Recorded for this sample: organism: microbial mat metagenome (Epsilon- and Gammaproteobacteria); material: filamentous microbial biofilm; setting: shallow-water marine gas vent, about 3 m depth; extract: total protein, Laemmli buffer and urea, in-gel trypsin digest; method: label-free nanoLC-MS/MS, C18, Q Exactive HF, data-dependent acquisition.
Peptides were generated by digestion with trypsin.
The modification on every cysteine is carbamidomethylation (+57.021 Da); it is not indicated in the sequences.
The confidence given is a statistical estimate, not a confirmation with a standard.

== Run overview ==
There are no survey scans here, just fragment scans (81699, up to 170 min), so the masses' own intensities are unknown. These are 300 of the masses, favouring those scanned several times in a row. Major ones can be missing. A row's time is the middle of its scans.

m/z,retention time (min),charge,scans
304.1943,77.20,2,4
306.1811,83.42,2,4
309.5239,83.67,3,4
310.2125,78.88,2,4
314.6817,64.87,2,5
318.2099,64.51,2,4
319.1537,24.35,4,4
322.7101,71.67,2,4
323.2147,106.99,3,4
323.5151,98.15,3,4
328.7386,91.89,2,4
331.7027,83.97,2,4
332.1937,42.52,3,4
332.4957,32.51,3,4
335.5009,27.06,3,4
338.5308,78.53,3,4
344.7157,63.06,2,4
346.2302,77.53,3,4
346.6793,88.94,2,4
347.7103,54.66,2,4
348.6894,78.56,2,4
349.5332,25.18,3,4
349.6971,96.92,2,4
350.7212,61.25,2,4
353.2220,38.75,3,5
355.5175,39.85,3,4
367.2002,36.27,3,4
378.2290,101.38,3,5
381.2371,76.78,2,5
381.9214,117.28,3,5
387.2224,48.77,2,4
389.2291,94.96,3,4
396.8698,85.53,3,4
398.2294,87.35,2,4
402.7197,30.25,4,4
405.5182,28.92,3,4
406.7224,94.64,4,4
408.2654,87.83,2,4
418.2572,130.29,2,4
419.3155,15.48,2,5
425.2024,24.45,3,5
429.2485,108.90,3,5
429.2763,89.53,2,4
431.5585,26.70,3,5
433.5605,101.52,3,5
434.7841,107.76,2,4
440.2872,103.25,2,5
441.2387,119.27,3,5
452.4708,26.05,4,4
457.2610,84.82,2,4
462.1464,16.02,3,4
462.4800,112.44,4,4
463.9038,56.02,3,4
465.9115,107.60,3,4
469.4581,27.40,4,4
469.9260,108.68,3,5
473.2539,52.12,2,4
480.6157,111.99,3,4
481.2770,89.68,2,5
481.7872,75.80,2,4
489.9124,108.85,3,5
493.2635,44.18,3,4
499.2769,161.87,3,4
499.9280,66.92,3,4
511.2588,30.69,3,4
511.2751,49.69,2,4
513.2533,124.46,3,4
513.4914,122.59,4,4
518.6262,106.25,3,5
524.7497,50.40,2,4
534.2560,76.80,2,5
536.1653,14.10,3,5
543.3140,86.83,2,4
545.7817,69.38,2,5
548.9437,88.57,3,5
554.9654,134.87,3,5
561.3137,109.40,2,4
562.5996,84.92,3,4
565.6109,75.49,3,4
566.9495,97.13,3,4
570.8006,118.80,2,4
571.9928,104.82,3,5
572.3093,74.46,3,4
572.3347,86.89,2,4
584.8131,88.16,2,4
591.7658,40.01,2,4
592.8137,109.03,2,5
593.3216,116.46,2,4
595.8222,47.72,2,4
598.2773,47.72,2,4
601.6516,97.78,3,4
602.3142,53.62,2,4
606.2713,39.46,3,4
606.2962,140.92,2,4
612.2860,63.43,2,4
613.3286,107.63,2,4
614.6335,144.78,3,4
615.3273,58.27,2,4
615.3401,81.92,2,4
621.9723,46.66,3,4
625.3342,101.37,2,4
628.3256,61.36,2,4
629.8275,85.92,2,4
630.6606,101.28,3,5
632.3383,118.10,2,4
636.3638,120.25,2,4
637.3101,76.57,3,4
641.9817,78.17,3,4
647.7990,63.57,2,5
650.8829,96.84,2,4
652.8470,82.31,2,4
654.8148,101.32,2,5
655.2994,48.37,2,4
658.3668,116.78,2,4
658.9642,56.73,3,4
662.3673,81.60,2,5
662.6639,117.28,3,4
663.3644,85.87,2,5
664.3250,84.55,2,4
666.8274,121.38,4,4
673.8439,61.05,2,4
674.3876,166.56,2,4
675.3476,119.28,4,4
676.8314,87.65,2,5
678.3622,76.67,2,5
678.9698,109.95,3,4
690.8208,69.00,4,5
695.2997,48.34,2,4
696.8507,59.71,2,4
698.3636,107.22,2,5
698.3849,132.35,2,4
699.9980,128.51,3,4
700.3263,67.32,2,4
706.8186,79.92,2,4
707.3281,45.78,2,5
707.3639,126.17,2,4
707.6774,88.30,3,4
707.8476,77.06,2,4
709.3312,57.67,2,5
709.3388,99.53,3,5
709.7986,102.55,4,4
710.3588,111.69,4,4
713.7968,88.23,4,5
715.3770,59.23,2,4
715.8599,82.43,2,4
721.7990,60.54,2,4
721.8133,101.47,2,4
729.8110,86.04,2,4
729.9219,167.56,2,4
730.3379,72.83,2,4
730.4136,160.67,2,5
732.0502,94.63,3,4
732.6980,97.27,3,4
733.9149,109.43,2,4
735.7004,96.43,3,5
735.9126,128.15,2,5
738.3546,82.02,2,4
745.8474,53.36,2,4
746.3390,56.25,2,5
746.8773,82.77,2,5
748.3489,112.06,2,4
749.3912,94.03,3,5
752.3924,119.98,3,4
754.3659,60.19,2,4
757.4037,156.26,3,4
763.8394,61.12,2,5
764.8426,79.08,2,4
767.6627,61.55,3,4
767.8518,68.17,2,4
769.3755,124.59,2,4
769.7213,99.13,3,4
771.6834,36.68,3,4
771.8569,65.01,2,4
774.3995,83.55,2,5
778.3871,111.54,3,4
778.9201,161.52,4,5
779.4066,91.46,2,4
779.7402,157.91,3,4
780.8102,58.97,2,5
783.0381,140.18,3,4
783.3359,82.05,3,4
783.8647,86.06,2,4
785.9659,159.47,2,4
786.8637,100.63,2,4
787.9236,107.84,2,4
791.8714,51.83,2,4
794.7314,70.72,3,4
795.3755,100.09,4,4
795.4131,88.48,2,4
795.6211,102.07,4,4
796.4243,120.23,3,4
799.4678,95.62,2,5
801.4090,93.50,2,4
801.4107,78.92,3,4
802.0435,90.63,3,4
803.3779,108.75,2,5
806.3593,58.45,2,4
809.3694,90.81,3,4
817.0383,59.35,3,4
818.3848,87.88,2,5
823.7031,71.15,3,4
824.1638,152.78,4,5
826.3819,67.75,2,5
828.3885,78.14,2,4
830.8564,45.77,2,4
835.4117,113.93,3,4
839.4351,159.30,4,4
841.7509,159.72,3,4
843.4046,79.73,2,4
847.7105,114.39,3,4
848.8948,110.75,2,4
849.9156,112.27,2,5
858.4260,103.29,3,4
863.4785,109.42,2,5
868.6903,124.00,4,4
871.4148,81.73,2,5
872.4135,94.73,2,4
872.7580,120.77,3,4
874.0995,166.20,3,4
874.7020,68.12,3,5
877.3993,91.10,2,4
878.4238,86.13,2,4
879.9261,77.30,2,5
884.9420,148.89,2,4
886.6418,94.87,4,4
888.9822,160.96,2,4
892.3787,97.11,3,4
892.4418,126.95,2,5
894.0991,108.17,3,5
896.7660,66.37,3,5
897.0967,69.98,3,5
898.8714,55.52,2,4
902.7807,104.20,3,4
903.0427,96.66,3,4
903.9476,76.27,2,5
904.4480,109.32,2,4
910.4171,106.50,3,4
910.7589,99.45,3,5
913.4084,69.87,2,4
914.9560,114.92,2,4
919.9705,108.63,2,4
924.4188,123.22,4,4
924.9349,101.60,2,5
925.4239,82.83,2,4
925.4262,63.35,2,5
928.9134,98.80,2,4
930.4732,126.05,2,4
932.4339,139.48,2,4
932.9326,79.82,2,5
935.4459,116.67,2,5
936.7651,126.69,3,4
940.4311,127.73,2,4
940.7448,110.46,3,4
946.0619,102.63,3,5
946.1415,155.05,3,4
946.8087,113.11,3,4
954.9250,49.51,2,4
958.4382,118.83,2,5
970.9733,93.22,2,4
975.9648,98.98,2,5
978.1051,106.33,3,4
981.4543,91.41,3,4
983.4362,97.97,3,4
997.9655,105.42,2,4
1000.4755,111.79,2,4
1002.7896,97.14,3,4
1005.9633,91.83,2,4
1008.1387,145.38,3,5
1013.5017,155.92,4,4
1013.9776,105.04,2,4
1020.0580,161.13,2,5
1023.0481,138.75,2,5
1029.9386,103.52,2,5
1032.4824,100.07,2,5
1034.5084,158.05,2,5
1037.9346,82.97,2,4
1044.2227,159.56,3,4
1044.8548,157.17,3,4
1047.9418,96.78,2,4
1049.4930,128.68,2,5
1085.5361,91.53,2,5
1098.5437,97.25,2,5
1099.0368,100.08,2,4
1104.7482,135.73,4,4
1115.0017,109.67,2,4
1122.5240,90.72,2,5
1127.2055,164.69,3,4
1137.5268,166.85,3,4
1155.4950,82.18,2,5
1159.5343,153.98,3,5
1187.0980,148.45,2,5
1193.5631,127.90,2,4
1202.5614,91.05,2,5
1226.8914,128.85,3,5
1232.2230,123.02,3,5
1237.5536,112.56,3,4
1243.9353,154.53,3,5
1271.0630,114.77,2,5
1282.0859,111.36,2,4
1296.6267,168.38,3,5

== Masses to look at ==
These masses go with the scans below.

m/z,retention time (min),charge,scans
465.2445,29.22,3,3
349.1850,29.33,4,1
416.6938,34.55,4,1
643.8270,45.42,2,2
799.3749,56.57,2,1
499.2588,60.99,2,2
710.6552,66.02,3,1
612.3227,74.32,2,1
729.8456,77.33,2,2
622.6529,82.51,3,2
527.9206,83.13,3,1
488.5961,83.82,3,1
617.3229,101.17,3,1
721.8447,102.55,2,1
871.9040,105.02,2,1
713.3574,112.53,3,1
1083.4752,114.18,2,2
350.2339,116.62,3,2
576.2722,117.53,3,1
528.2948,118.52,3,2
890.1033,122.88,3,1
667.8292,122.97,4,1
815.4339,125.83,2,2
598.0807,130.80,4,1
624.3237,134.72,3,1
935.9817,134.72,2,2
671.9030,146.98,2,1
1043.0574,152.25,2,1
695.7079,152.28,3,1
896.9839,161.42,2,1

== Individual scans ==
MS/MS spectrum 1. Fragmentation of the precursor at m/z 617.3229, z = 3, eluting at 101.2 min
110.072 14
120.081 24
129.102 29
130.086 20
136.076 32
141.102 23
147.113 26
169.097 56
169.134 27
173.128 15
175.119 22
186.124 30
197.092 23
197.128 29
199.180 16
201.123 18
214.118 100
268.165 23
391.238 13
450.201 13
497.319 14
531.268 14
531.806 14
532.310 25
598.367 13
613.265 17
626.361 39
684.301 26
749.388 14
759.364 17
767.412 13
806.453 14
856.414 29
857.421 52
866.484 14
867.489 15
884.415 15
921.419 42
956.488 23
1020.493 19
Call: RIINEPTAASLAYGMDK
Match probability: 99%
Not ruled out: n/a
Fragment ions: 626.361 [b5]; 136.076 [Y immonium]; 129.102 [y1-H2O]; 684.301 [y6]; 147.113 [y1]; 197.092 [y3^2]; 130.086 [y1-NH3]; 613.265 [y5]; 884.415 [y8]; 806.453 [b7-H2O]; 497.319 [b4]; 598.367 [a5]; 450.201 [y4]

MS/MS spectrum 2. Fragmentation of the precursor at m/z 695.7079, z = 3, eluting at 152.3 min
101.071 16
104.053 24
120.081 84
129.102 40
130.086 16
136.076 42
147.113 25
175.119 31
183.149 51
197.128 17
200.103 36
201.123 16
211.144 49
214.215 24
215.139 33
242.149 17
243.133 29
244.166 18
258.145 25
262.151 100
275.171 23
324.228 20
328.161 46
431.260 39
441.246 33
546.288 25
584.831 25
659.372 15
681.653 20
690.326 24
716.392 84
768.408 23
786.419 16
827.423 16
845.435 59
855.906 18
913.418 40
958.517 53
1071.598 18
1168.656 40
Call: KEQSVITMPLLEGLDGVQK
Match probability: 90%
Not ruled out: n/a
Fragment ions: 716.392 [y7]; 845.435 [y8]; 958.517 [y9]; 129.102 [y1-H2O]; 1168.656 [y11]; 431.260 [y4]; 258.145 [b2]; 147.113 [y1]; 546.288 [y5]; 584.831 [y11^2]; 104.053 [M immonium]; 275.171 [y2]; 324.228 [internal PLL]; 1071.598 [y10]; 101.071 [Q immonium]; 827.423 [y8-H2O]; 130.086 [y1-NH3]; 659.372 [y6]

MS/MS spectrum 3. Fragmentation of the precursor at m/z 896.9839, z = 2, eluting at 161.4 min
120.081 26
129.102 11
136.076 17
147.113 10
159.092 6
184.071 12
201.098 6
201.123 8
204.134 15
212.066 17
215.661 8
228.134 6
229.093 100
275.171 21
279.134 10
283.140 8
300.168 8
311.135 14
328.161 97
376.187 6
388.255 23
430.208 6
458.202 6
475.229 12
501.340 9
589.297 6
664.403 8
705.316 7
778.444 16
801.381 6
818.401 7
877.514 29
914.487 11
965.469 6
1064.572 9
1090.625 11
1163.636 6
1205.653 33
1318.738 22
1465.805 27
Call: NNVFIDNVVNYIIAGK
Match probability: 99%
Not ruled out: n/a
Fragment ions: 229.093 [b2]; 328.161 [b3]; 1205.653 [y11]; 877.514 [y8]; 1465.805 [y13]; 120.081 [F immonium]; 388.255 [y4]; 1318.738 [y12]; 275.171 [y3]; 136.076 [Y immonium]; 212.066 [b2-NH3]; 778.444 [y7]; 204.134 [y2]; 311.135 [b3-NH3]; 475.229 [b4]; 1090.625 [y10]; 129.102 [y1-H2O]; 147.113 [y1]; 501.340 [y5]; 664.403 [y6]; 300.168 [a3]; 458.202 [b4-NH3]; 376.187 [internal FID]; 201.098 [a2]

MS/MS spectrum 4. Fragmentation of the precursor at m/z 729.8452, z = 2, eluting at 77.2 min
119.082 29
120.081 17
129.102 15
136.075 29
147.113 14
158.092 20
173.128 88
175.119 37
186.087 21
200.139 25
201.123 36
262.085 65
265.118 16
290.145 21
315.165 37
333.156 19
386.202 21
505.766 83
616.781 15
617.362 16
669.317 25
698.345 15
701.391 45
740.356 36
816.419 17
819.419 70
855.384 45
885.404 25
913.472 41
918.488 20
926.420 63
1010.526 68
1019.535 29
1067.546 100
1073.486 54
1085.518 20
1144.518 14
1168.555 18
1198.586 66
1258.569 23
Call: YEM[+15.9949]TVSDEIISR
Match probability: 90%
Not ruled out: n/a
Fragment ions: 819.419 [y7]; 175.119 [y1]; 1019.535 [y9]; 136.075 [Y immonium]; 158.092 [y1-NH3]; 918.488 [y8]; 617.362 [y5]; 265.118 [a2]

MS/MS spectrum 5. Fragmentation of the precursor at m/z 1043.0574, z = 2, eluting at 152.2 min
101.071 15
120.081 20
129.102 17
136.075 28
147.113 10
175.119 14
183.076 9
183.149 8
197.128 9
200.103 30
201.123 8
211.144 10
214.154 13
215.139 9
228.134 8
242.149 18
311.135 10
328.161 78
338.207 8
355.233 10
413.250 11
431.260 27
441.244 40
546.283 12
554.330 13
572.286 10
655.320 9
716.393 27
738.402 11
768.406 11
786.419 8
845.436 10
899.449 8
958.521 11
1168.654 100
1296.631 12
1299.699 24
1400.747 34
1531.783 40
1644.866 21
The same neutral mass as scan 2, in a different charge state and at about the same time. Recurring here: scan 2's y1, y4, y5, y7, y8, y9 and y11.
Call: KEQSVITMPLLEGLDGVQK
Match probability: 90%
Not ruled out: n/a
Fragment ions: 1168.654 [y11]; 1400.747 [y13]; 431.260 [y4]; 716.393 [y7]; 1299.699 [y12]; 129.102 [y1-H2O]; 101.071 [Q immonium]; 546.283 [y5]; 413.250 [y4-H2O]; 958.521 [y9]; 845.436 [y8]; 147.113 [y1]

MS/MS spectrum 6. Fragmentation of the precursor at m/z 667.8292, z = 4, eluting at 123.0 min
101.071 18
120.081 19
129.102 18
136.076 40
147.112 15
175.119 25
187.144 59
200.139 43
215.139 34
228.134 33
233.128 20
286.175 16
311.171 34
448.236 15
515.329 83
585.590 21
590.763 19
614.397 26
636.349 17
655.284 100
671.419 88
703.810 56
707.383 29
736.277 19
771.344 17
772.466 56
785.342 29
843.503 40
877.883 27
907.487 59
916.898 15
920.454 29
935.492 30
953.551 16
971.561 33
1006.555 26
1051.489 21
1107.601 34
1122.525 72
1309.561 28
Call: MESHNHPSFIEPYQGAATGVGGILR
Match probability: 99%
Not ruled out: n/a
Fragment ions: 655.284 [b11^2]; 671.419 [y7]; 515.329 [y5]; 703.810 [b12^2]; 772.466 [y8]; 136.076 [Y immonium]; 843.503 [y9]; 228.134 [internal GGI]; 971.561 [y11]; 785.342 [b13^2]; 1309.561 [b11]; 877.883 [b15^2]; 614.397 [y6]; 175.119 [y1]; 585.590 [b15^3]; 590.763 [b10^2]; 736.277 [b6]; 120.081 [F immonium]; 101.071 [Q immonium]; 953.551 [y11-H2O]

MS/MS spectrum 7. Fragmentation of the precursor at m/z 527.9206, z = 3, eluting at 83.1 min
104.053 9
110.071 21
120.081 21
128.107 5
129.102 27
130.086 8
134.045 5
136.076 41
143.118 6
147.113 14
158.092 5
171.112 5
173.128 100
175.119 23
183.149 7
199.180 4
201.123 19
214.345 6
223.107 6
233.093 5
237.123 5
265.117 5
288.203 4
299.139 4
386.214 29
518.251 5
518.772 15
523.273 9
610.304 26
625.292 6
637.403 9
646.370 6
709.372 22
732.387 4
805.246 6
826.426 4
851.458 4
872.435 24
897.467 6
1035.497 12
Call: SIGGMTYYVSHPGGR
Match probability: 99%
Not ruled out: n/a
Fragment ions: 173.128 [a2]; 136.076 [Y immonium]; 386.214 [y4]; 610.304 [y6]; 872.435 [y8]; 175.119 [y1]; 709.372 [y7]; 110.071 [H immonium]; 201.123 [b2]; 1035.497 [y9]; 104.053 [M immonium]; 523.273 [y5]; 625.292 [y11-H2O^2]; 143.118 [internal IG-CO]; 265.117 [internal TY]; 237.123 [internal TY-CO]; 158.092 [y1-NH3]; 171.112 [internal IG]; 233.093 [internal MT]; 518.251 [y9^2]

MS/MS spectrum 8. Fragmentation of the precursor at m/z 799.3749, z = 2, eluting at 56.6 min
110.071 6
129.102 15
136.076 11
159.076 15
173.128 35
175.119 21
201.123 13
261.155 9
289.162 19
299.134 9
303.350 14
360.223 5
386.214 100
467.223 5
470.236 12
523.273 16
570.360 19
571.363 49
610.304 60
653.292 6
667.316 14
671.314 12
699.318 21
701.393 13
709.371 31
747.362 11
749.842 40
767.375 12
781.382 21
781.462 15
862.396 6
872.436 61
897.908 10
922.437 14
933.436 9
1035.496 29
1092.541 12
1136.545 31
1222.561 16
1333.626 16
Against scan 7, the neutral mass is about 16.00 Da heavier. Recurring here: scan 7's b2, y1, y4, y5, y6, y7, y8 and y9.
Call: SIGGM[+15.9949]TYYVSHPGGR
Match probability: 99%
Not ruled out: n/a
Fragment ions: 386.214 [y4]; 872.436 [y8]; 610.304 [y6]; 173.128 [a2]; 709.371 [y7]; 1136.545 [y10]; 1035.496 [y9]; 175.119 [y1]; 699.318 [y13^2]; 289.162 [y3]; 523.273 [y5]; 1333.626 [y13-CH4SO]; 667.316 [y13-CH4SO^2]; 201.123 [b2]; 767.375 [p-CH4SO^2]; 136.076 [Y immonium]; 110.071 [H immonium]

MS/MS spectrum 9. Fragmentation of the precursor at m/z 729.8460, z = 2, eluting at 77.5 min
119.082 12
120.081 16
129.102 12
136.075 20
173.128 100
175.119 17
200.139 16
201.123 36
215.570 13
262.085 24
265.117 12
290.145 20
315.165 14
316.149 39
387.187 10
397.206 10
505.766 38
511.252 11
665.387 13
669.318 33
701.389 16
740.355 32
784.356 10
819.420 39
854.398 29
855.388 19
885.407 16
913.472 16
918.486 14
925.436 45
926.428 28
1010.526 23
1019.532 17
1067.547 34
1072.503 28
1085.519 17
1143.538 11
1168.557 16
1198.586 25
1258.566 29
Same precursor as scan 4 and at about the same time. The peaks in common include scan 4's y1, y7, y8 and y9.
Call: YEM[+15.9949]TVSDEIISR
Match probability: 90%
Not ruled out: n/a
Fragment ions: 819.420 [y7]; 136.075 [Y immonium]; 175.119 [y1]; 1019.532 [y9]; 918.486 [y8]; 265.117 [a2]

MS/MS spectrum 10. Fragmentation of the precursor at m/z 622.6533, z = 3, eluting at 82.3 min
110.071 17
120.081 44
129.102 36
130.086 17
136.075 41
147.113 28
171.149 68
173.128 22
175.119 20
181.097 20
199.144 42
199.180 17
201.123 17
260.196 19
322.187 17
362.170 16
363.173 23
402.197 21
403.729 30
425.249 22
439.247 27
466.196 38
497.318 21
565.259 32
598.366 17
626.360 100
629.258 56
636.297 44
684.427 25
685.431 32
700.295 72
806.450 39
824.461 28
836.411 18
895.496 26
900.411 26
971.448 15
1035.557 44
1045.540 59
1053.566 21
Against scan 1, the neutral mass is about 15.99 Da heavier. Shared peaks include scan 1's b4, b5 and y1. Moved by the same mass: scan 1's y4 to 466.196, y5 to 629.258, y6 to 700.295, y8 to 900.411.
Call: RIINEPTAASLAYGM[+15.9949]DK
Match probability: 99%
Not ruled out: n/a
Fragment ions: 626.360 [b5]; 700.295 [y6]; 629.258 [y5]; 636.297 [y6-CH4SO]; 1035.557 [b10-H2O]; 136.075 [Y immonium]; 806.450 [b7-H2O]; 466.196 [y4]; 129.102 [y1-H2O]; 565.259 [y5-CH4SO]; 403.729 [b7-H2O^2]; 147.113 [y1]; 824.461 [b7]; 439.247 [b8-H2O^2]; 900.411 [y8]; 895.496 [b8]; 173.128 [internal SL-CO]; 402.197 [y4-CH4SO]; 497.318 [b4]; 1053.566 [b10]; 836.411 [y8-CH4SO]; 201.123 [internal SL]; 598.366 [a5]; 130.086 [y1-NH3]; 971.448 [y9]

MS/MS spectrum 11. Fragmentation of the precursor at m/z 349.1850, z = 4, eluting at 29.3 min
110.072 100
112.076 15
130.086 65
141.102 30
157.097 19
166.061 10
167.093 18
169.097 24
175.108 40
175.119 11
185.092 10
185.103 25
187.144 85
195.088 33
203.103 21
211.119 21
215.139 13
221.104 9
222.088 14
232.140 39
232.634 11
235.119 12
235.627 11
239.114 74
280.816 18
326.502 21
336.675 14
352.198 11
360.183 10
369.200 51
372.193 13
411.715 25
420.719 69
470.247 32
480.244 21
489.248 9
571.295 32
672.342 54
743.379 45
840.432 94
Call: TTITHPATTTHGR
Match probability: 99%
Not ruled out: n/a
Fragment ions: 110.072 [H immonium]; 840.432 [y8]; 187.144 [internal TI-CO]; 239.114 [internal TH]; 420.719 [y8^2]; 672.342 [y6]; 369.200 [y3]; 743.379 [y7]; 175.108 [a2]; 232.140 [y2]; 195.088 [internal HG]; 571.295 [y5]; 470.247 [y4]; 141.102 [internal PA-CO]; 185.103 [y3^2]; 411.715 [y8-H2O^2]; 169.097 [internal PA]; 326.502 [y9^3]; 211.119 [internal TH-CO]; 480.244 [y9-H2O^2]; 203.103 [b2]; 167.093 [internal HG-CO]; 280.816 [y8^3]; 336.675 [y6^2]; 372.193 [y7^2]; 215.139 [internal TI]; 235.119 [internal HP]; 175.119 [y1]; 352.198 [internal ITH]; 235.627 [y4^2]; 185.092 [b2-H2O]; 360.183 [y10^3]; 221.104 [internal TH-H2O]; 489.248 [y9^2]

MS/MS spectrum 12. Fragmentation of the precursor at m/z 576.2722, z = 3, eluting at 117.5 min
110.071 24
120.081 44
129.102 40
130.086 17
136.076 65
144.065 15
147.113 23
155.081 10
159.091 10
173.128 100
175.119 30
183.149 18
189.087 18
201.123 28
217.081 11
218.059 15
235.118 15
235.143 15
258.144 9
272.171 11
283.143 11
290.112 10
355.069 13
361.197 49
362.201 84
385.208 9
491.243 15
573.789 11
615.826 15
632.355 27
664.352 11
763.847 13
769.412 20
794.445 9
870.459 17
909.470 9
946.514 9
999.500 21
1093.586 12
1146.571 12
Call: SLGCYFETHGGVMIR
Match probability: 99%
Not ruled out: n/a
Fragment ions: 173.128 [a2]; 136.076 [Y immonium]; 120.081 [F immonium]; 175.119 [y1]; 201.123 [b2]; 632.355 [y6]; 110.071 [H immonium]; 999.500 [y9]; 769.412 [y7]; 870.459 [y8]; 218.059 [internal GC]; 763.847 [y13^2]; 1146.571 [y10]; 573.789 [y10^2]; 385.208 [y7^2]; 258.144 [b3]

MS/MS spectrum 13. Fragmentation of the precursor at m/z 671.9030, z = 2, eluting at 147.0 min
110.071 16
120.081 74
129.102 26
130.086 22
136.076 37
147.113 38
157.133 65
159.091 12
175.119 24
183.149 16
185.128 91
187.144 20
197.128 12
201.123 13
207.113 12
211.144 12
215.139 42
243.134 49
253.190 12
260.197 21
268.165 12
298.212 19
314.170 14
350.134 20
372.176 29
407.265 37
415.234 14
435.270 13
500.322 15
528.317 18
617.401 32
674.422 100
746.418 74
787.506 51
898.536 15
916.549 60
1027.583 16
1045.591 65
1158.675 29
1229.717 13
Call: LALEELGPIFIK
Match probability: 99%
Not ruled out: n/a
Fragment ions: 674.422 [y6]; 185.128 [b2]; 120.081 [F immonium]; 157.133 [a2]; 1045.591 [y9]; 916.549 [y8]; 787.506 [y7]; 243.134 [internal LE]; 215.139 [internal LE-CO]; 147.113 [y1]; 407.265 [y3]; 617.401 [y5]; 1158.675 [y10]; 372.176 [internal LEE]; 129.102 [y1-H2O]; 130.086 [y1-NH3]; 260.197 [y2]; 298.212 [b3]; 183.149 [internal PI-CO]; 1027.583 [y9-H2O]; 898.536 [y8-H2O]; 314.170 [internal ALE]; 415.234 [internal GPIF]; 1229.717 [y11]; 268.165 [internal LGP]; 211.144 [internal PI]

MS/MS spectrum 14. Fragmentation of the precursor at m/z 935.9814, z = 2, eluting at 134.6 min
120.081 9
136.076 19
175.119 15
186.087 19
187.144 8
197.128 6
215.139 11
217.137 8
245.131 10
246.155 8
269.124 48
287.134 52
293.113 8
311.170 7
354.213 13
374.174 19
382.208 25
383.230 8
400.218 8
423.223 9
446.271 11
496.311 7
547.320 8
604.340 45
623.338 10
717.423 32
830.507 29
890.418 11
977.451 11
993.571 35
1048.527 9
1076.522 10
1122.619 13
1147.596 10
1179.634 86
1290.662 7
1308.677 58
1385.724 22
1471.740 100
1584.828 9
Call: ANTIYEGEYLLGTSIAR
Match probability: 99%
Not ruled out: n/a
Fragment ions: 1471.740 [y13]; 1179.634 [y11]; 1308.677 [y12]; 287.134 [b3]; 269.124 [b3-H2O]; 604.340 [y6]; 993.571 [y9]; 717.423 [y7]; 830.507 [y8]; 382.208 [b4-H2O]; 186.087 [b2]; 136.076 [Y immonium]; 175.119 [y1]; 1122.619 [y10]; 215.139 [internal TI]; 446.271 [y4]; 1584.828 [y14]; 547.320 [y5]; 400.218 [b4]; 246.155 [y2]; 187.144 [internal TI-CO]; 293.113 [internal YE]; 1290.662 [y12-H2O]; 197.128 [internal TI-H2O]

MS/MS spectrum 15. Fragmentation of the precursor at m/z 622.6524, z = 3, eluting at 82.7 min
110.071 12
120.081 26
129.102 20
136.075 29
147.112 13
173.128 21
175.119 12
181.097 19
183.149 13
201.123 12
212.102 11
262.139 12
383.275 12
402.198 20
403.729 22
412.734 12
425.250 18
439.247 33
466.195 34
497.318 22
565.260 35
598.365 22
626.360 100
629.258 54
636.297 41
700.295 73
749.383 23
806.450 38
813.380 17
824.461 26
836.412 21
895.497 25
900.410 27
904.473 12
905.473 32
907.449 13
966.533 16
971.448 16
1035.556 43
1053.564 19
The same precursor as scan 10 and at about the same time. The peaks in common include that scan's b8, b10, y1, y4, y5, y6, y8 and y9.
Call: RIINEPTAASLAYGM[+15.9949]DK
Match probability: 99%
Not ruled out: n/a
Fragment ions: 626.360 [b5]; 700.295 [y6]; 629.258 [y5]; 1035.556 [b10-H2O]; 636.297 [y6-CH4SO]; 806.450 [b7-H2O]; 565.260 [y5-CH4SO]; 466.195 [y4]; 439.247 [b8-H2O^2]; 136.075 [Y immonium]; 900.410 [y8]; 824.461 [b7]; 895.497 [b8]; 749.383 [y7-CH4SO]; 598.365 [a5]; 403.729 [b7-H2O^2]; 497.318 [b4]; 836.412 [y8-CH4SO]; 173.128 [internal SL-CO]; 129.102 [y1-H2O]; 402.198 [y4-CH4SO]; 1053.564 [b10]; 813.380 [y7]; 971.448 [y9]; 966.533 [b9]; 147.112 [y1]; 907.449 [y9-CH4SO]; 412.734 [b7^2]; 201.123 [internal SL]; 383.275 [b3]; 262.139 [y2]

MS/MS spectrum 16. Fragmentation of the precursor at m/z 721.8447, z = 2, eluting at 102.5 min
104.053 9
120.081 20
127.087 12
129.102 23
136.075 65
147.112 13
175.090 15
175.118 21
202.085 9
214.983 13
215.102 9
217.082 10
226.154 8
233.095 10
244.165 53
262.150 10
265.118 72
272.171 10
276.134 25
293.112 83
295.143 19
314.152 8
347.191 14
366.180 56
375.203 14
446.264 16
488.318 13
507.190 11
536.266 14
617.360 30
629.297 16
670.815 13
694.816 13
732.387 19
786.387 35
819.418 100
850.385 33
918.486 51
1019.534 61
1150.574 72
Compared with scan 4, the neutral mass is about 16.00 Da lighter. Shared peaks include that scan's y1, y5, y7, y8 and y9.
Call: YEMTVSDEIISR
Match probability: 99%
Not ruled out: n/a
Fragment ions: 819.418 [y7]; 293.112 [b2]; 265.118 [a2]; 1150.574 [y10]; 136.075 [Y immonium]; 1019.534 [y9]; 918.486 [y8]; 617.360 [y5]; 175.118 [y1]; 732.387 [y6]; 488.318 [y4]; 507.190 [b4-H2O]; 233.095 [internal MT]; 262.150 [y2]; 104.053 [M immonium]

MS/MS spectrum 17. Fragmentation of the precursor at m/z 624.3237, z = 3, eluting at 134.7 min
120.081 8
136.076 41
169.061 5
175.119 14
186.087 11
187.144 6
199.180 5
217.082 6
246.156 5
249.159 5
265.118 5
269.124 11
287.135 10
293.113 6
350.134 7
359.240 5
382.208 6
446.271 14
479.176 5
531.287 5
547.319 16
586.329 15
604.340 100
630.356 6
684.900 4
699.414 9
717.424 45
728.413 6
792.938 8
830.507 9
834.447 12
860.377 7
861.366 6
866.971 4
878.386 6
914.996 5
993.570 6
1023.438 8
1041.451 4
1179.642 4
The same neutral mass as scan 14, in a different charge state and at about the same time. The peaks in common include that scan's y2, y4, y5, y6, y7, y8, y9 and y11.
Call: ANTIYEGEYLLGTSIAR
Match probability: 99%
Not ruled out: n/a
Fragment ions: 604.340 [y6]; 717.424 [y7]; 136.076 [Y immonium]; 547.319 [y5]; 586.329 [y6-H2O]; 446.271 [y4]; 175.119 [y1]; 186.087 [b2]; 269.124 [b3-H2O]; 287.135 [b3]; 830.507 [y8]; 699.414 [y7-H2O]; 1023.438 [b9-H2O]; 350.134 [internal YEG]; 860.377 [b8-H2O]; 382.208 [b4-H2O]; 861.366 [b8-NH3]; 993.570 [y9]; 878.386 [b8]; 293.113 [internal YE]; 169.061 [b2-NH3]; 359.240 [y3]; 265.118 [internal YE-CO]; 246.156 [y2]; 479.176 [internal YEGE]; 1179.642 [y11]; 1041.451 [b9]

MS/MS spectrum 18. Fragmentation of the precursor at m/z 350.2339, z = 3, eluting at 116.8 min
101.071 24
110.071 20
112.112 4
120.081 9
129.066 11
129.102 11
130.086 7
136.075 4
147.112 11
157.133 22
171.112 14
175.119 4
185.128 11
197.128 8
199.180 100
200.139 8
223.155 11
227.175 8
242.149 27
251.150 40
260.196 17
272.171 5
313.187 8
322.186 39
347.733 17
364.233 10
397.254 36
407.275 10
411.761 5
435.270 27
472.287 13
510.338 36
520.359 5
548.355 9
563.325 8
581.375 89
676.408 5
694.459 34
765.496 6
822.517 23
Call: LIGALAIHLK
Match probability: 99%
Not ruled out: n/a
Fragment ions: 199.180 [a2]; 581.375 [y5]; 251.150 [internal IH]; 322.186 [internal AIH]; 510.338 [y4]; 397.254 [y3]; 694.459 [y6]; 435.270 [internal LAIH]; 242.149 [internal IGA]; 101.071 [internal GA-CO]; 822.517 [y8]; 157.133 [internal AL-CO]; 110.071 [H immonium]; 347.733 [y6^2]; 260.196 [y2]; 171.112 [internal IG]; 223.155 [internal IH-CO]; 147.112 [y1]; 185.128 [internal AL]; 129.102 [y1-H2O]; 129.066 [internal GA]; 364.233 [internal IHL]; 227.175 [b2]; 313.187 [internal GALA]; 130.086 [y1-NH3]; 765.496 [y7]; 411.761 [y8^2]

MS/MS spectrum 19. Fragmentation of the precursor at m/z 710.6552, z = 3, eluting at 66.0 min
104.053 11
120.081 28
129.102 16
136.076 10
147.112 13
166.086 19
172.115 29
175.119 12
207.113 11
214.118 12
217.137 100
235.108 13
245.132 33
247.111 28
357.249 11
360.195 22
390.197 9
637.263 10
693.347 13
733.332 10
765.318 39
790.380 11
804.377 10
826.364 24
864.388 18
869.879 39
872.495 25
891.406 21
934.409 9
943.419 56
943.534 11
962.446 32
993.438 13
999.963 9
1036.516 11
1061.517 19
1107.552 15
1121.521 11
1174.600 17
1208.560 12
Call: MLFSGEEQSKEVGACSGGEK
Match probability: 99%
Not ruled out: n/a
Fragment ions: 217.137 [a2]; 943.419 [y18^2]; 869.879 [y17^2]; 765.318 [y8]; 245.132 [b2]; 120.081 [F immonium]; 826.364 [y16^2]; 864.388 [y9]; 129.102 [y1-H2O]; 147.112 [y1]; 993.438 [y10]; 235.108 [internal FS]; 1208.560 [y12]; 104.053 [M immonium]; 207.113 [internal FS-CO]; 1121.521 [y11]; 637.263 [y6]; 733.332 [y14^2]; 999.963 [y19^2]; 390.197 [y4]; 934.409 [y18-H2O^2]

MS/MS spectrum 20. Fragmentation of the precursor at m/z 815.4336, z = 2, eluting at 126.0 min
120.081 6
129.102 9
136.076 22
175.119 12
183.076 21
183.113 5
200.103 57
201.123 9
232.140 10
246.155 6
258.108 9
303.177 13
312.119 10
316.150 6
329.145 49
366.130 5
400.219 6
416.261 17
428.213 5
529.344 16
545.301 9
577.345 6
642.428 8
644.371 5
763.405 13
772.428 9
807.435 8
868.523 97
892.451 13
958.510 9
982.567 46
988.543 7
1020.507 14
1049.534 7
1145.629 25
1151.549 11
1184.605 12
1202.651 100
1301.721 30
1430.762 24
Call: AQEVGYNPEIILAGR
Match probability: 99%
Not ruled out: n/a
Fragment ions: 1202.651 [y11]; 868.523 [y8]; 200.103 [b2]; 329.145 [b3]; 982.567 [y9]; 1301.721 [y12]; 1145.629 [y10]; 1430.762 [y13]; 136.076 [Y immonium]; 183.076 [b2-NH3]; 416.261 [y4]; 529.344 [y5]; 303.177 [y3]; 175.119 [y1]; 312.119 [b3-NH3]; 232.140 [y2]; 258.108 [internal QE]; 642.428 [y6]; 400.219 [a4]; 428.213 [b4]

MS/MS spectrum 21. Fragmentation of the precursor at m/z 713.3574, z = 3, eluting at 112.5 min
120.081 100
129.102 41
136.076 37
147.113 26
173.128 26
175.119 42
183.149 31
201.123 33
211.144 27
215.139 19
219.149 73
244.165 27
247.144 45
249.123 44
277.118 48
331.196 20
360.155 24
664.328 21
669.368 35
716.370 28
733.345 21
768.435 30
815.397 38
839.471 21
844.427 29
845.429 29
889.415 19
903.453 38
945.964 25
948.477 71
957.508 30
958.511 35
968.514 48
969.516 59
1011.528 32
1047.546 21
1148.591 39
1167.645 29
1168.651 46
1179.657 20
Call: unidentified
Several fragments fit a peptide of similar m/z: FETVGNIEGFSPK, 2+, precursor 712.86. Ions: 147.113 [y1]; 244.165 [y2]; 277.118 [b2]; 331.196 [y3]; 664.328 [y6]; 948.477 [y9]; 1047.546 [y10]; 1148.591 [y11]

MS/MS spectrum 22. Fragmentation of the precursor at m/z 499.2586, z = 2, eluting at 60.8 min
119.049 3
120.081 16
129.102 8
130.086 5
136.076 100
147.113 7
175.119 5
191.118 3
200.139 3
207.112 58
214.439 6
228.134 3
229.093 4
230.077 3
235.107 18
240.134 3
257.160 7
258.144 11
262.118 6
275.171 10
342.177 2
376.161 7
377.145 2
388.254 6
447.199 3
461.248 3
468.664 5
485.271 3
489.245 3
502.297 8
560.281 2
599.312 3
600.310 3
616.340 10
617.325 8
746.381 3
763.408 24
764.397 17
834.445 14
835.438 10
Call: YAFNNIQK
Match probability: 99%
Not ruled out: n/a
Fragment ions: 136.076 [Y immonium]; 207.112 [a2]; 763.408 [y6]; 235.107 [b2]; 120.081 [F immonium]; 834.445 [y7]; 258.144 [y2-NH3]; 616.340 [y5]; 275.171 [y2]; 502.297 [y4]; 129.102 [y1-H2O]; 376.161 [internal FNN]; 257.160 [y2-H2O]; 147.113 [y1]; 262.118 [internal FN]; 388.254 [y3]; 130.086 [y1-NH3]; 229.093 [internal NN]; 447.199 [internal AFNN]; 746.381 [y6-NH3]; 599.312 [y5-NH3]; 200.139 [internal NI-CO]; 489.245 [internal FNNI]; 485.271 [y4-NH3]; 228.134 [internal NI]; 342.177 [internal NNI]

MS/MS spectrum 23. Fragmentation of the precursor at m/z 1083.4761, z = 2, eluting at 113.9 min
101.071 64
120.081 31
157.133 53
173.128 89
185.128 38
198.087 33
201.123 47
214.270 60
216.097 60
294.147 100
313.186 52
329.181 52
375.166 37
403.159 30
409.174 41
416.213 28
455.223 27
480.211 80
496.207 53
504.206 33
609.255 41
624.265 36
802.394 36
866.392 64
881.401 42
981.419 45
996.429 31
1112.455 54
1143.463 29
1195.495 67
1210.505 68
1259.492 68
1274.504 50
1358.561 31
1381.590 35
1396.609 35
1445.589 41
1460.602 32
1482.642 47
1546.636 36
Call: AIQSGFTSVM[+15.9949]M[+15.9949]DGSLESDMK
Match probability: 90%
Not ruled out: n/a
Fragment ions: 480.211 [y4]; 866.392 [y8]; 101.071 [Q immonium]; 157.133 [a2]; 329.181 [internal IQS]; 313.186 [b3]; 981.419 [y9]; 609.255 [y5]; 185.128 [b2]; 375.166 [y3-H2O]; 120.081 [F immonium]

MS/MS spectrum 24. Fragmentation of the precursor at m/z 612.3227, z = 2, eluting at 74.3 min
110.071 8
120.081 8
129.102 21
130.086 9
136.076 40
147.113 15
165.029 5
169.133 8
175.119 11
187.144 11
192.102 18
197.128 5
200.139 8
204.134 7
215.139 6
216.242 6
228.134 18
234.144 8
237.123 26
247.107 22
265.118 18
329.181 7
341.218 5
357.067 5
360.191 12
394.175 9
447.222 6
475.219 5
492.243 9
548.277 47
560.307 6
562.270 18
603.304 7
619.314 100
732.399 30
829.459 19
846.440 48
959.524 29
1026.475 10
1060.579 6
Call: RPILSFDCSK at M+1
Match probability: 55%
Not ruled out: none of these - 45%
Fragment ions: 129.102 [y1-H2O]; 829.459 [b7]; 147.113 [y1]; 130.086 [y1-NH3]; 394.175 [y3]; 234.144 [y2]; 120.081 [F immonium]; 603.304 [p-NH3^2]

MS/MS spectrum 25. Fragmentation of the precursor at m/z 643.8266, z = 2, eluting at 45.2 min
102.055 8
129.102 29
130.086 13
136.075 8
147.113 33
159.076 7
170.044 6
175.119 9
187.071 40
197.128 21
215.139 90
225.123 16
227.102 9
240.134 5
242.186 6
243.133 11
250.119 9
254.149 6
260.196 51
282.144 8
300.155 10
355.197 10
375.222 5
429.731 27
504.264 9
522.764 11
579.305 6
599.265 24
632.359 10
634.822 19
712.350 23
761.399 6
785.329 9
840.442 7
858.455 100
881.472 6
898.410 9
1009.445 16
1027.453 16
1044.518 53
Call: EIGEPEKEDLK
Match probability: 99%
Not ruled out: n/a
Fragment ions: 858.455 [y7]; 215.139 [a2]; 1044.518 [y9]; 260.196 [y2]; 187.071 [internal GE]; 147.113 [y1]; 129.102 [y1-H2O]; 429.731 [y7^2]; 599.265 [internal PEKED]; 712.350 [internal PEKEDL]; 634.822 [p-H2O^2]; 1009.445 [b9-H2O]; 225.123 [b2-H2O]; 1027.453 [b9]; 130.086 [y1-NH3]; 243.133 [b2]; 522.764 [y9^2]; 300.155 [b3]; 632.359 [y5]; 355.197 [internal PEK]; 227.102 [internal EP]; 504.264 [y4]; 102.055 [a1]; 282.144 [b3-H2O]; 159.076 [internal GE-CO]; 840.442 [y7-H2O]; 579.305 [y10^2]; 761.399 [y6]; 242.186 [y2-H2O]; 375.222 [y3]

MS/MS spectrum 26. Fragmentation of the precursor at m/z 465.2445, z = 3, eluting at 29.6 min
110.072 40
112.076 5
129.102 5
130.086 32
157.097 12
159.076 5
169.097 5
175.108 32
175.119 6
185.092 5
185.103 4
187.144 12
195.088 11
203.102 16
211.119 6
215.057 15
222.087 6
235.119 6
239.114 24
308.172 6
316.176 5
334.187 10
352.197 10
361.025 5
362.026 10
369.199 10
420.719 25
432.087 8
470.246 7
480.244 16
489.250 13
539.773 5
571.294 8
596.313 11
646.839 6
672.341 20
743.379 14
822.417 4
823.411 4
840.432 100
The same neutral mass as scan 11, in a different charge state and at about the same time. Recurring here: scan 11's y3^2, y4, y5, y6, y7, y8, y8^2 and y9^2.
Call: TTITHPATTTHGR
Match probability: 99%
Not ruled out: n/a
Fragment ions: 840.432 [y8]; 110.072 [H immonium]; 175.108 [a2]; 420.719 [y8^2]; 239.114 [internal TH]; 672.341 [y6]; 203.102 [b2]; 480.244 [y9-H2O^2]; 743.379 [y7]; 489.250 [y9^2]; 596.313 [y11^2]; 195.088 [internal HG]; 352.197 [internal ITH]; 334.187 [internal ITH-H2O]; 369.199 [y3]; 571.294 [y5]; 470.246 [y4]; 235.119 [internal HP]; 646.839 [y12^2]; 175.119 [y1]; 211.119 [internal TH-CO]; 539.773 [y10^2]; 185.092 [b2-H2O]; 169.097 [internal PA]; 823.411 [y8-NH3]; 822.417 [y8-H2O]; 185.103 [y3^2]

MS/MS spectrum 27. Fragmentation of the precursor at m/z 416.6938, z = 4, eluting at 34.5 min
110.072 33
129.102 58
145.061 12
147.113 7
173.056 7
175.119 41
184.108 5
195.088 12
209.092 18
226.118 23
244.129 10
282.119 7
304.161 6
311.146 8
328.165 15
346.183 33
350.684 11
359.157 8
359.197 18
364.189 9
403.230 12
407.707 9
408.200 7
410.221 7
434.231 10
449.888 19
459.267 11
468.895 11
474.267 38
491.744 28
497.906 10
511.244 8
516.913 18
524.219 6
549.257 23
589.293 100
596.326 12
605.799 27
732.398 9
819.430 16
Call: N[+0.9840]GSGHIDDRDHLGNR
Match probability: 95%
Not ruled out: n/a
Fragment ions: 175.119 [y1]; 110.072 [H immonium]; 346.183 [y3]; 491.744 [y8^2]; 605.799 [y10^2]; 549.257 [y9^2]; 449.888 [y11^3]; 516.913 [y14^3]; 328.165 [y8^3]; 596.326 [y5]; 195.088 [internal GH]; 145.061 [a2]; 468.895 [y12^3]; 459.267 [y4]; 434.231 [y7^2]; 497.906 [y13^3]; 282.119 [internal SGH]; 173.056 [b2]; 524.219 [internal DRDH]

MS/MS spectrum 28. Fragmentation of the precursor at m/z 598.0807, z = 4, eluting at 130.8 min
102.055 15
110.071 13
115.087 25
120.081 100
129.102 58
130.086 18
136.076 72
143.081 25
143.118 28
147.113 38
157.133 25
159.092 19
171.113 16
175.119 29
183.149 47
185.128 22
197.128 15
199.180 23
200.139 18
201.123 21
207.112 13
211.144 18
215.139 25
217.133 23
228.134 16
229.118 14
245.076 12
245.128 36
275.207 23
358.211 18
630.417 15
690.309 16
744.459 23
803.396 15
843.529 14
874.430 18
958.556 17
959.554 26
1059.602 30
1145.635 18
Call: FPIPGKEDYIAVTDVNLEIKK
Match probability: 90%
Not ruled out: n/a
Fragment ions: 120.081 [F immonium]; 136.076 [Y immonium]; 129.102 [y1-H2O]; 183.149 [internal PI-CO]; 147.113 [y1]; 245.128 [b2]; 1059.602 [y9]; 143.118 [internal AV-CO]; 157.133 [internal IA-CO]; 217.133 [a2]; 744.459 [y6]; 275.207 [y2]; 185.128 [internal IA]; 201.123 [internal VT]; 130.086 [y1-NH3]; 200.139 [internal NL-CO]; 211.144 [internal PI]; 358.211 [b3]; 958.556 [y8]; 690.309 [internal PGKEDY]; 171.113 [internal AV]; 228.134 [internal NL]; 102.055 [E immonium]; 630.417 [y5]; 843.529 [y7]; 245.076 [internal ED]

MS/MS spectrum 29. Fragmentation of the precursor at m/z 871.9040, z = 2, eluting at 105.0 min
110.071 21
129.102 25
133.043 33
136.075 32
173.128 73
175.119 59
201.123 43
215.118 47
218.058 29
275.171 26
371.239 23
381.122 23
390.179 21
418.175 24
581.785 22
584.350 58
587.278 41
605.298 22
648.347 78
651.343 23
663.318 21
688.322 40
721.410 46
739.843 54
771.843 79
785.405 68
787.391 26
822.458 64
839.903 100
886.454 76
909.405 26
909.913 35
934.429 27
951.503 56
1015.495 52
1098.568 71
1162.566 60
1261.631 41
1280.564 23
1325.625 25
Compared with scan 12, the neutral mass is about 16.00 Da heavier. Shared peaks include scan 12's b2 and y1. Moved by the same mass: that scan's y6 to 648.347, y7 to 785.405, y8 to 886.454, y9 to 1015.495, y10 to 1162.566.
Call: SLGCYFETHGGVM[+15.9949]IR
Match probability: 99%
Not ruled out: n/a
Fragment ions: 839.903 [p-CH4SO^2]; 771.843 [y13^2]; 648.347 [y6]; 886.454 [y8]; 173.128 [a2]; 1098.568 [y10-CH4SO]; 785.405 [y7]; 822.458 [y8-CH4SO]; 1162.566 [y10]; 175.119 [y1]; 584.350 [y6-CH4SO]; 951.503 [y9-CH4SO]; 739.843 [y13-CH4SO^2]; 1015.495 [y9]; 721.410 [y7-CH4SO]; 201.123 [b2]; 1261.631 [y11-CH4SO]; 133.043 [C(cam) immonium]; 136.075 [Y immonium]; 218.058 [internal GC]; 1325.625 [y11]; 418.175 [b4]; 381.122 [internal GCY]; 371.239 [y3-CH4SO]; 581.785 [y10^2]; 663.318 [y11^2]; 110.071 [H immonium]; 390.179 [a4]

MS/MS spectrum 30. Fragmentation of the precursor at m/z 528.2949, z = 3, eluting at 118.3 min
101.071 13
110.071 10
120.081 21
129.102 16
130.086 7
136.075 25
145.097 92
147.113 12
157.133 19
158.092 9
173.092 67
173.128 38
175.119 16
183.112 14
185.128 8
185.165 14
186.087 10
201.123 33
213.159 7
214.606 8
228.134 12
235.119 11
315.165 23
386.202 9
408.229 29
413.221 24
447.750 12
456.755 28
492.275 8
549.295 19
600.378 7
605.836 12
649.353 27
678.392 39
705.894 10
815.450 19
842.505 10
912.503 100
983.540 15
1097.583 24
Call: TALSINAPHGFVLSR
Match probability: 99%
Not ruled out: n/a
Fragment ions: 912.503 [y8]; 145.097 [a2]; 173.092 [b2]; 678.392 [y6]; 173.128 [internal LS-CO]; 201.123 [internal LS]; 408.229 [y7^2]; 456.755 [y8^2]; 649.353 [y12^2]; 1097.583 [y10]; 315.165 [internal SIN]; 120.081 [F immonium]; 157.133 [internal AL-CO]; 549.295 [y10^2]; 815.450 [y7]; 175.119 [y1]; 983.540 [y9]; 185.165 [internal VL-CO]; 183.112 [internal LS-H2O]; 228.134 [internal IN]; 447.750 [y8-H2O^2]; 605.836 [y11^2]; 235.119 [internal PH]; 110.071 [H immonium]; 186.087 [internal NA]; 705.894 [y13^2]; 386.202 [internal SINA]; 158.092 [y1-NH3]; 492.275 [y9^2]; 185.128 [internal AL]; 213.159 [internal VL]

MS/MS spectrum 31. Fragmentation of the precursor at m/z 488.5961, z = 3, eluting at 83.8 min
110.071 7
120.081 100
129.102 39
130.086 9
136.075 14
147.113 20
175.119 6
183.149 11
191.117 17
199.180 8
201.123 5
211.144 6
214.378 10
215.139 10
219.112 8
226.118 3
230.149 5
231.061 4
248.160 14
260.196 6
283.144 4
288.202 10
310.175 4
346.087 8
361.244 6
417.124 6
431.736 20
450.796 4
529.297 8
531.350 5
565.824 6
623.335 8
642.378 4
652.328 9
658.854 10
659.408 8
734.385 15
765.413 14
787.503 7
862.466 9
Call: FAN[+0.9840]DDLKQAVLTK
Match probability: 99%
Not ruled out: n/a
Fragment ions: 120.081 [F immonium]; 129.102 [y1-H2O]; 147.113 [y1]; 191.117 [a2]; 248.160 [y2]; 658.854 [y12^2]; 215.139 [internal LT]; 130.086 [y1-NH3]; 219.112 [b2]; 659.408 [y6]; 346.087 [internal N[+0.9840]DD]; 623.335 [y11^2]; 787.503 [y7]; 361.244 [y3]; 565.824 [y10^2]; 417.124 [internal AN[+0.9840]DD]; 531.350 [y5]; 230.149 [y2-H2O]; 642.378 [y6-NH3]; 231.061 [internal N[+0.9840]D]; 450.796 [y8^2]

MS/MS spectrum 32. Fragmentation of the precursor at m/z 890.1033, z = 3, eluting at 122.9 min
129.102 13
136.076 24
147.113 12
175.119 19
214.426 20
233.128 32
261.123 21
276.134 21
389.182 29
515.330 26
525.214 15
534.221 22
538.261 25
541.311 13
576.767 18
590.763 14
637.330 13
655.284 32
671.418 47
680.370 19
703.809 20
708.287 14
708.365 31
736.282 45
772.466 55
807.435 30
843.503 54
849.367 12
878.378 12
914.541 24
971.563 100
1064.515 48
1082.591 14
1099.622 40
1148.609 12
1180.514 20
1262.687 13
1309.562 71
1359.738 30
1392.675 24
Same neutral mass as scan 6, in a different charge state and at about the same time. The peaks in common include scan 6's b11^2, b12^2, y1, y5, y7, y8, y9 and y11.
Call: MESHNHPSFIEPYQGAATGVGGILR
Match probability: 99%
Not ruled out: n/a
Fragment ions: 971.563 [y11]; 1309.562 [b11]; 772.466 [y8]; 843.503 [y9]; 671.418 [y7]; 736.282 [b6]; 1099.622 [y12]; 655.284 [b11^2]; 233.128 [internal PY-CO]; 1359.738 [y14]; 389.182 [internal PYQ]; 515.330 [y5]; 914.541 [y10]; 136.076 [Y immonium]; 534.221 [b9^2]; 261.123 [internal PY]; 703.809 [b12^2]; 1180.514 [b10]; 680.370 [y14^2]; 175.119 [y1]; 525.214 [b9-H2O^2]; 708.287 [a6]; 1082.591 [y12-NH3]; 590.763 [b10^2]; 1262.687 [y13]; 541.311 [y12-H2O^2]; 849.367 [b14^2]

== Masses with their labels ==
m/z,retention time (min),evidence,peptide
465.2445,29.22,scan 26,TTITHPATTTHGR
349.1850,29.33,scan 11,TTITHPATTTHGR
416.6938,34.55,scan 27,N[+0.9840]GSGHIDDRDHLGNR
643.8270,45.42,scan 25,EIGEPEKEDLK
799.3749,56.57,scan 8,SIGGM[+15.9949]TYYVSHPGGR
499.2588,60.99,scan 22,YAFNNIQK
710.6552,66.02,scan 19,MLFSGEEQSKEVGACSGGEK
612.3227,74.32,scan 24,RPILSFDCSK at M+1 (uncertain)
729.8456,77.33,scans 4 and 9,YEM[+15.9949]TVSDEIISR
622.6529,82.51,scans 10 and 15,RIINEPTAASLAYGM[+15.9949]DK
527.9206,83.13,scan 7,SIGGMTYYVSHPGGR
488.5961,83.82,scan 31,FAN[+0.9840]DDLKQAVLTK
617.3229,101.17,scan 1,RIINEPTAASLAYGMDK
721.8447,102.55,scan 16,YEMTVSDEIISR
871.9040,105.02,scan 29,SLGCYFETHGGVM[+15.9949]IR
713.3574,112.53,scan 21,unlabelled
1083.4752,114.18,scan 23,AIQSGFTSVM[+15.9949]M[+15.9949]DGSLESDMK
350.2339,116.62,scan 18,LIGALAIHLK
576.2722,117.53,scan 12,SLGCYFETHGGVMIR
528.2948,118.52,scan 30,TALSINAPHGFVLSR
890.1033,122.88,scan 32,MESHNHPSFIEPYQGAATGVGGILR
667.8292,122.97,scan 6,MESHNHPSFIEPYQGAATGVGGILR
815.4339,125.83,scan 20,AQEVGYNPEIILAGR
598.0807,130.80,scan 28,FPIPGKEDYIAVTDVNLEIKK
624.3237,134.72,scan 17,ANTIYEGEYLLGTSIAR
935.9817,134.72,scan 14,ANTIYEGEYLLGTSIAR
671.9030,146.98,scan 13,LALEELGPIFIK
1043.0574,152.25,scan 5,KEQSVITMPLLEGLDGVQK
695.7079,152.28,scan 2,KEQSVITMPLLEGLDGVQK
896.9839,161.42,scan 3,NNVFIDNVVNYIIAGK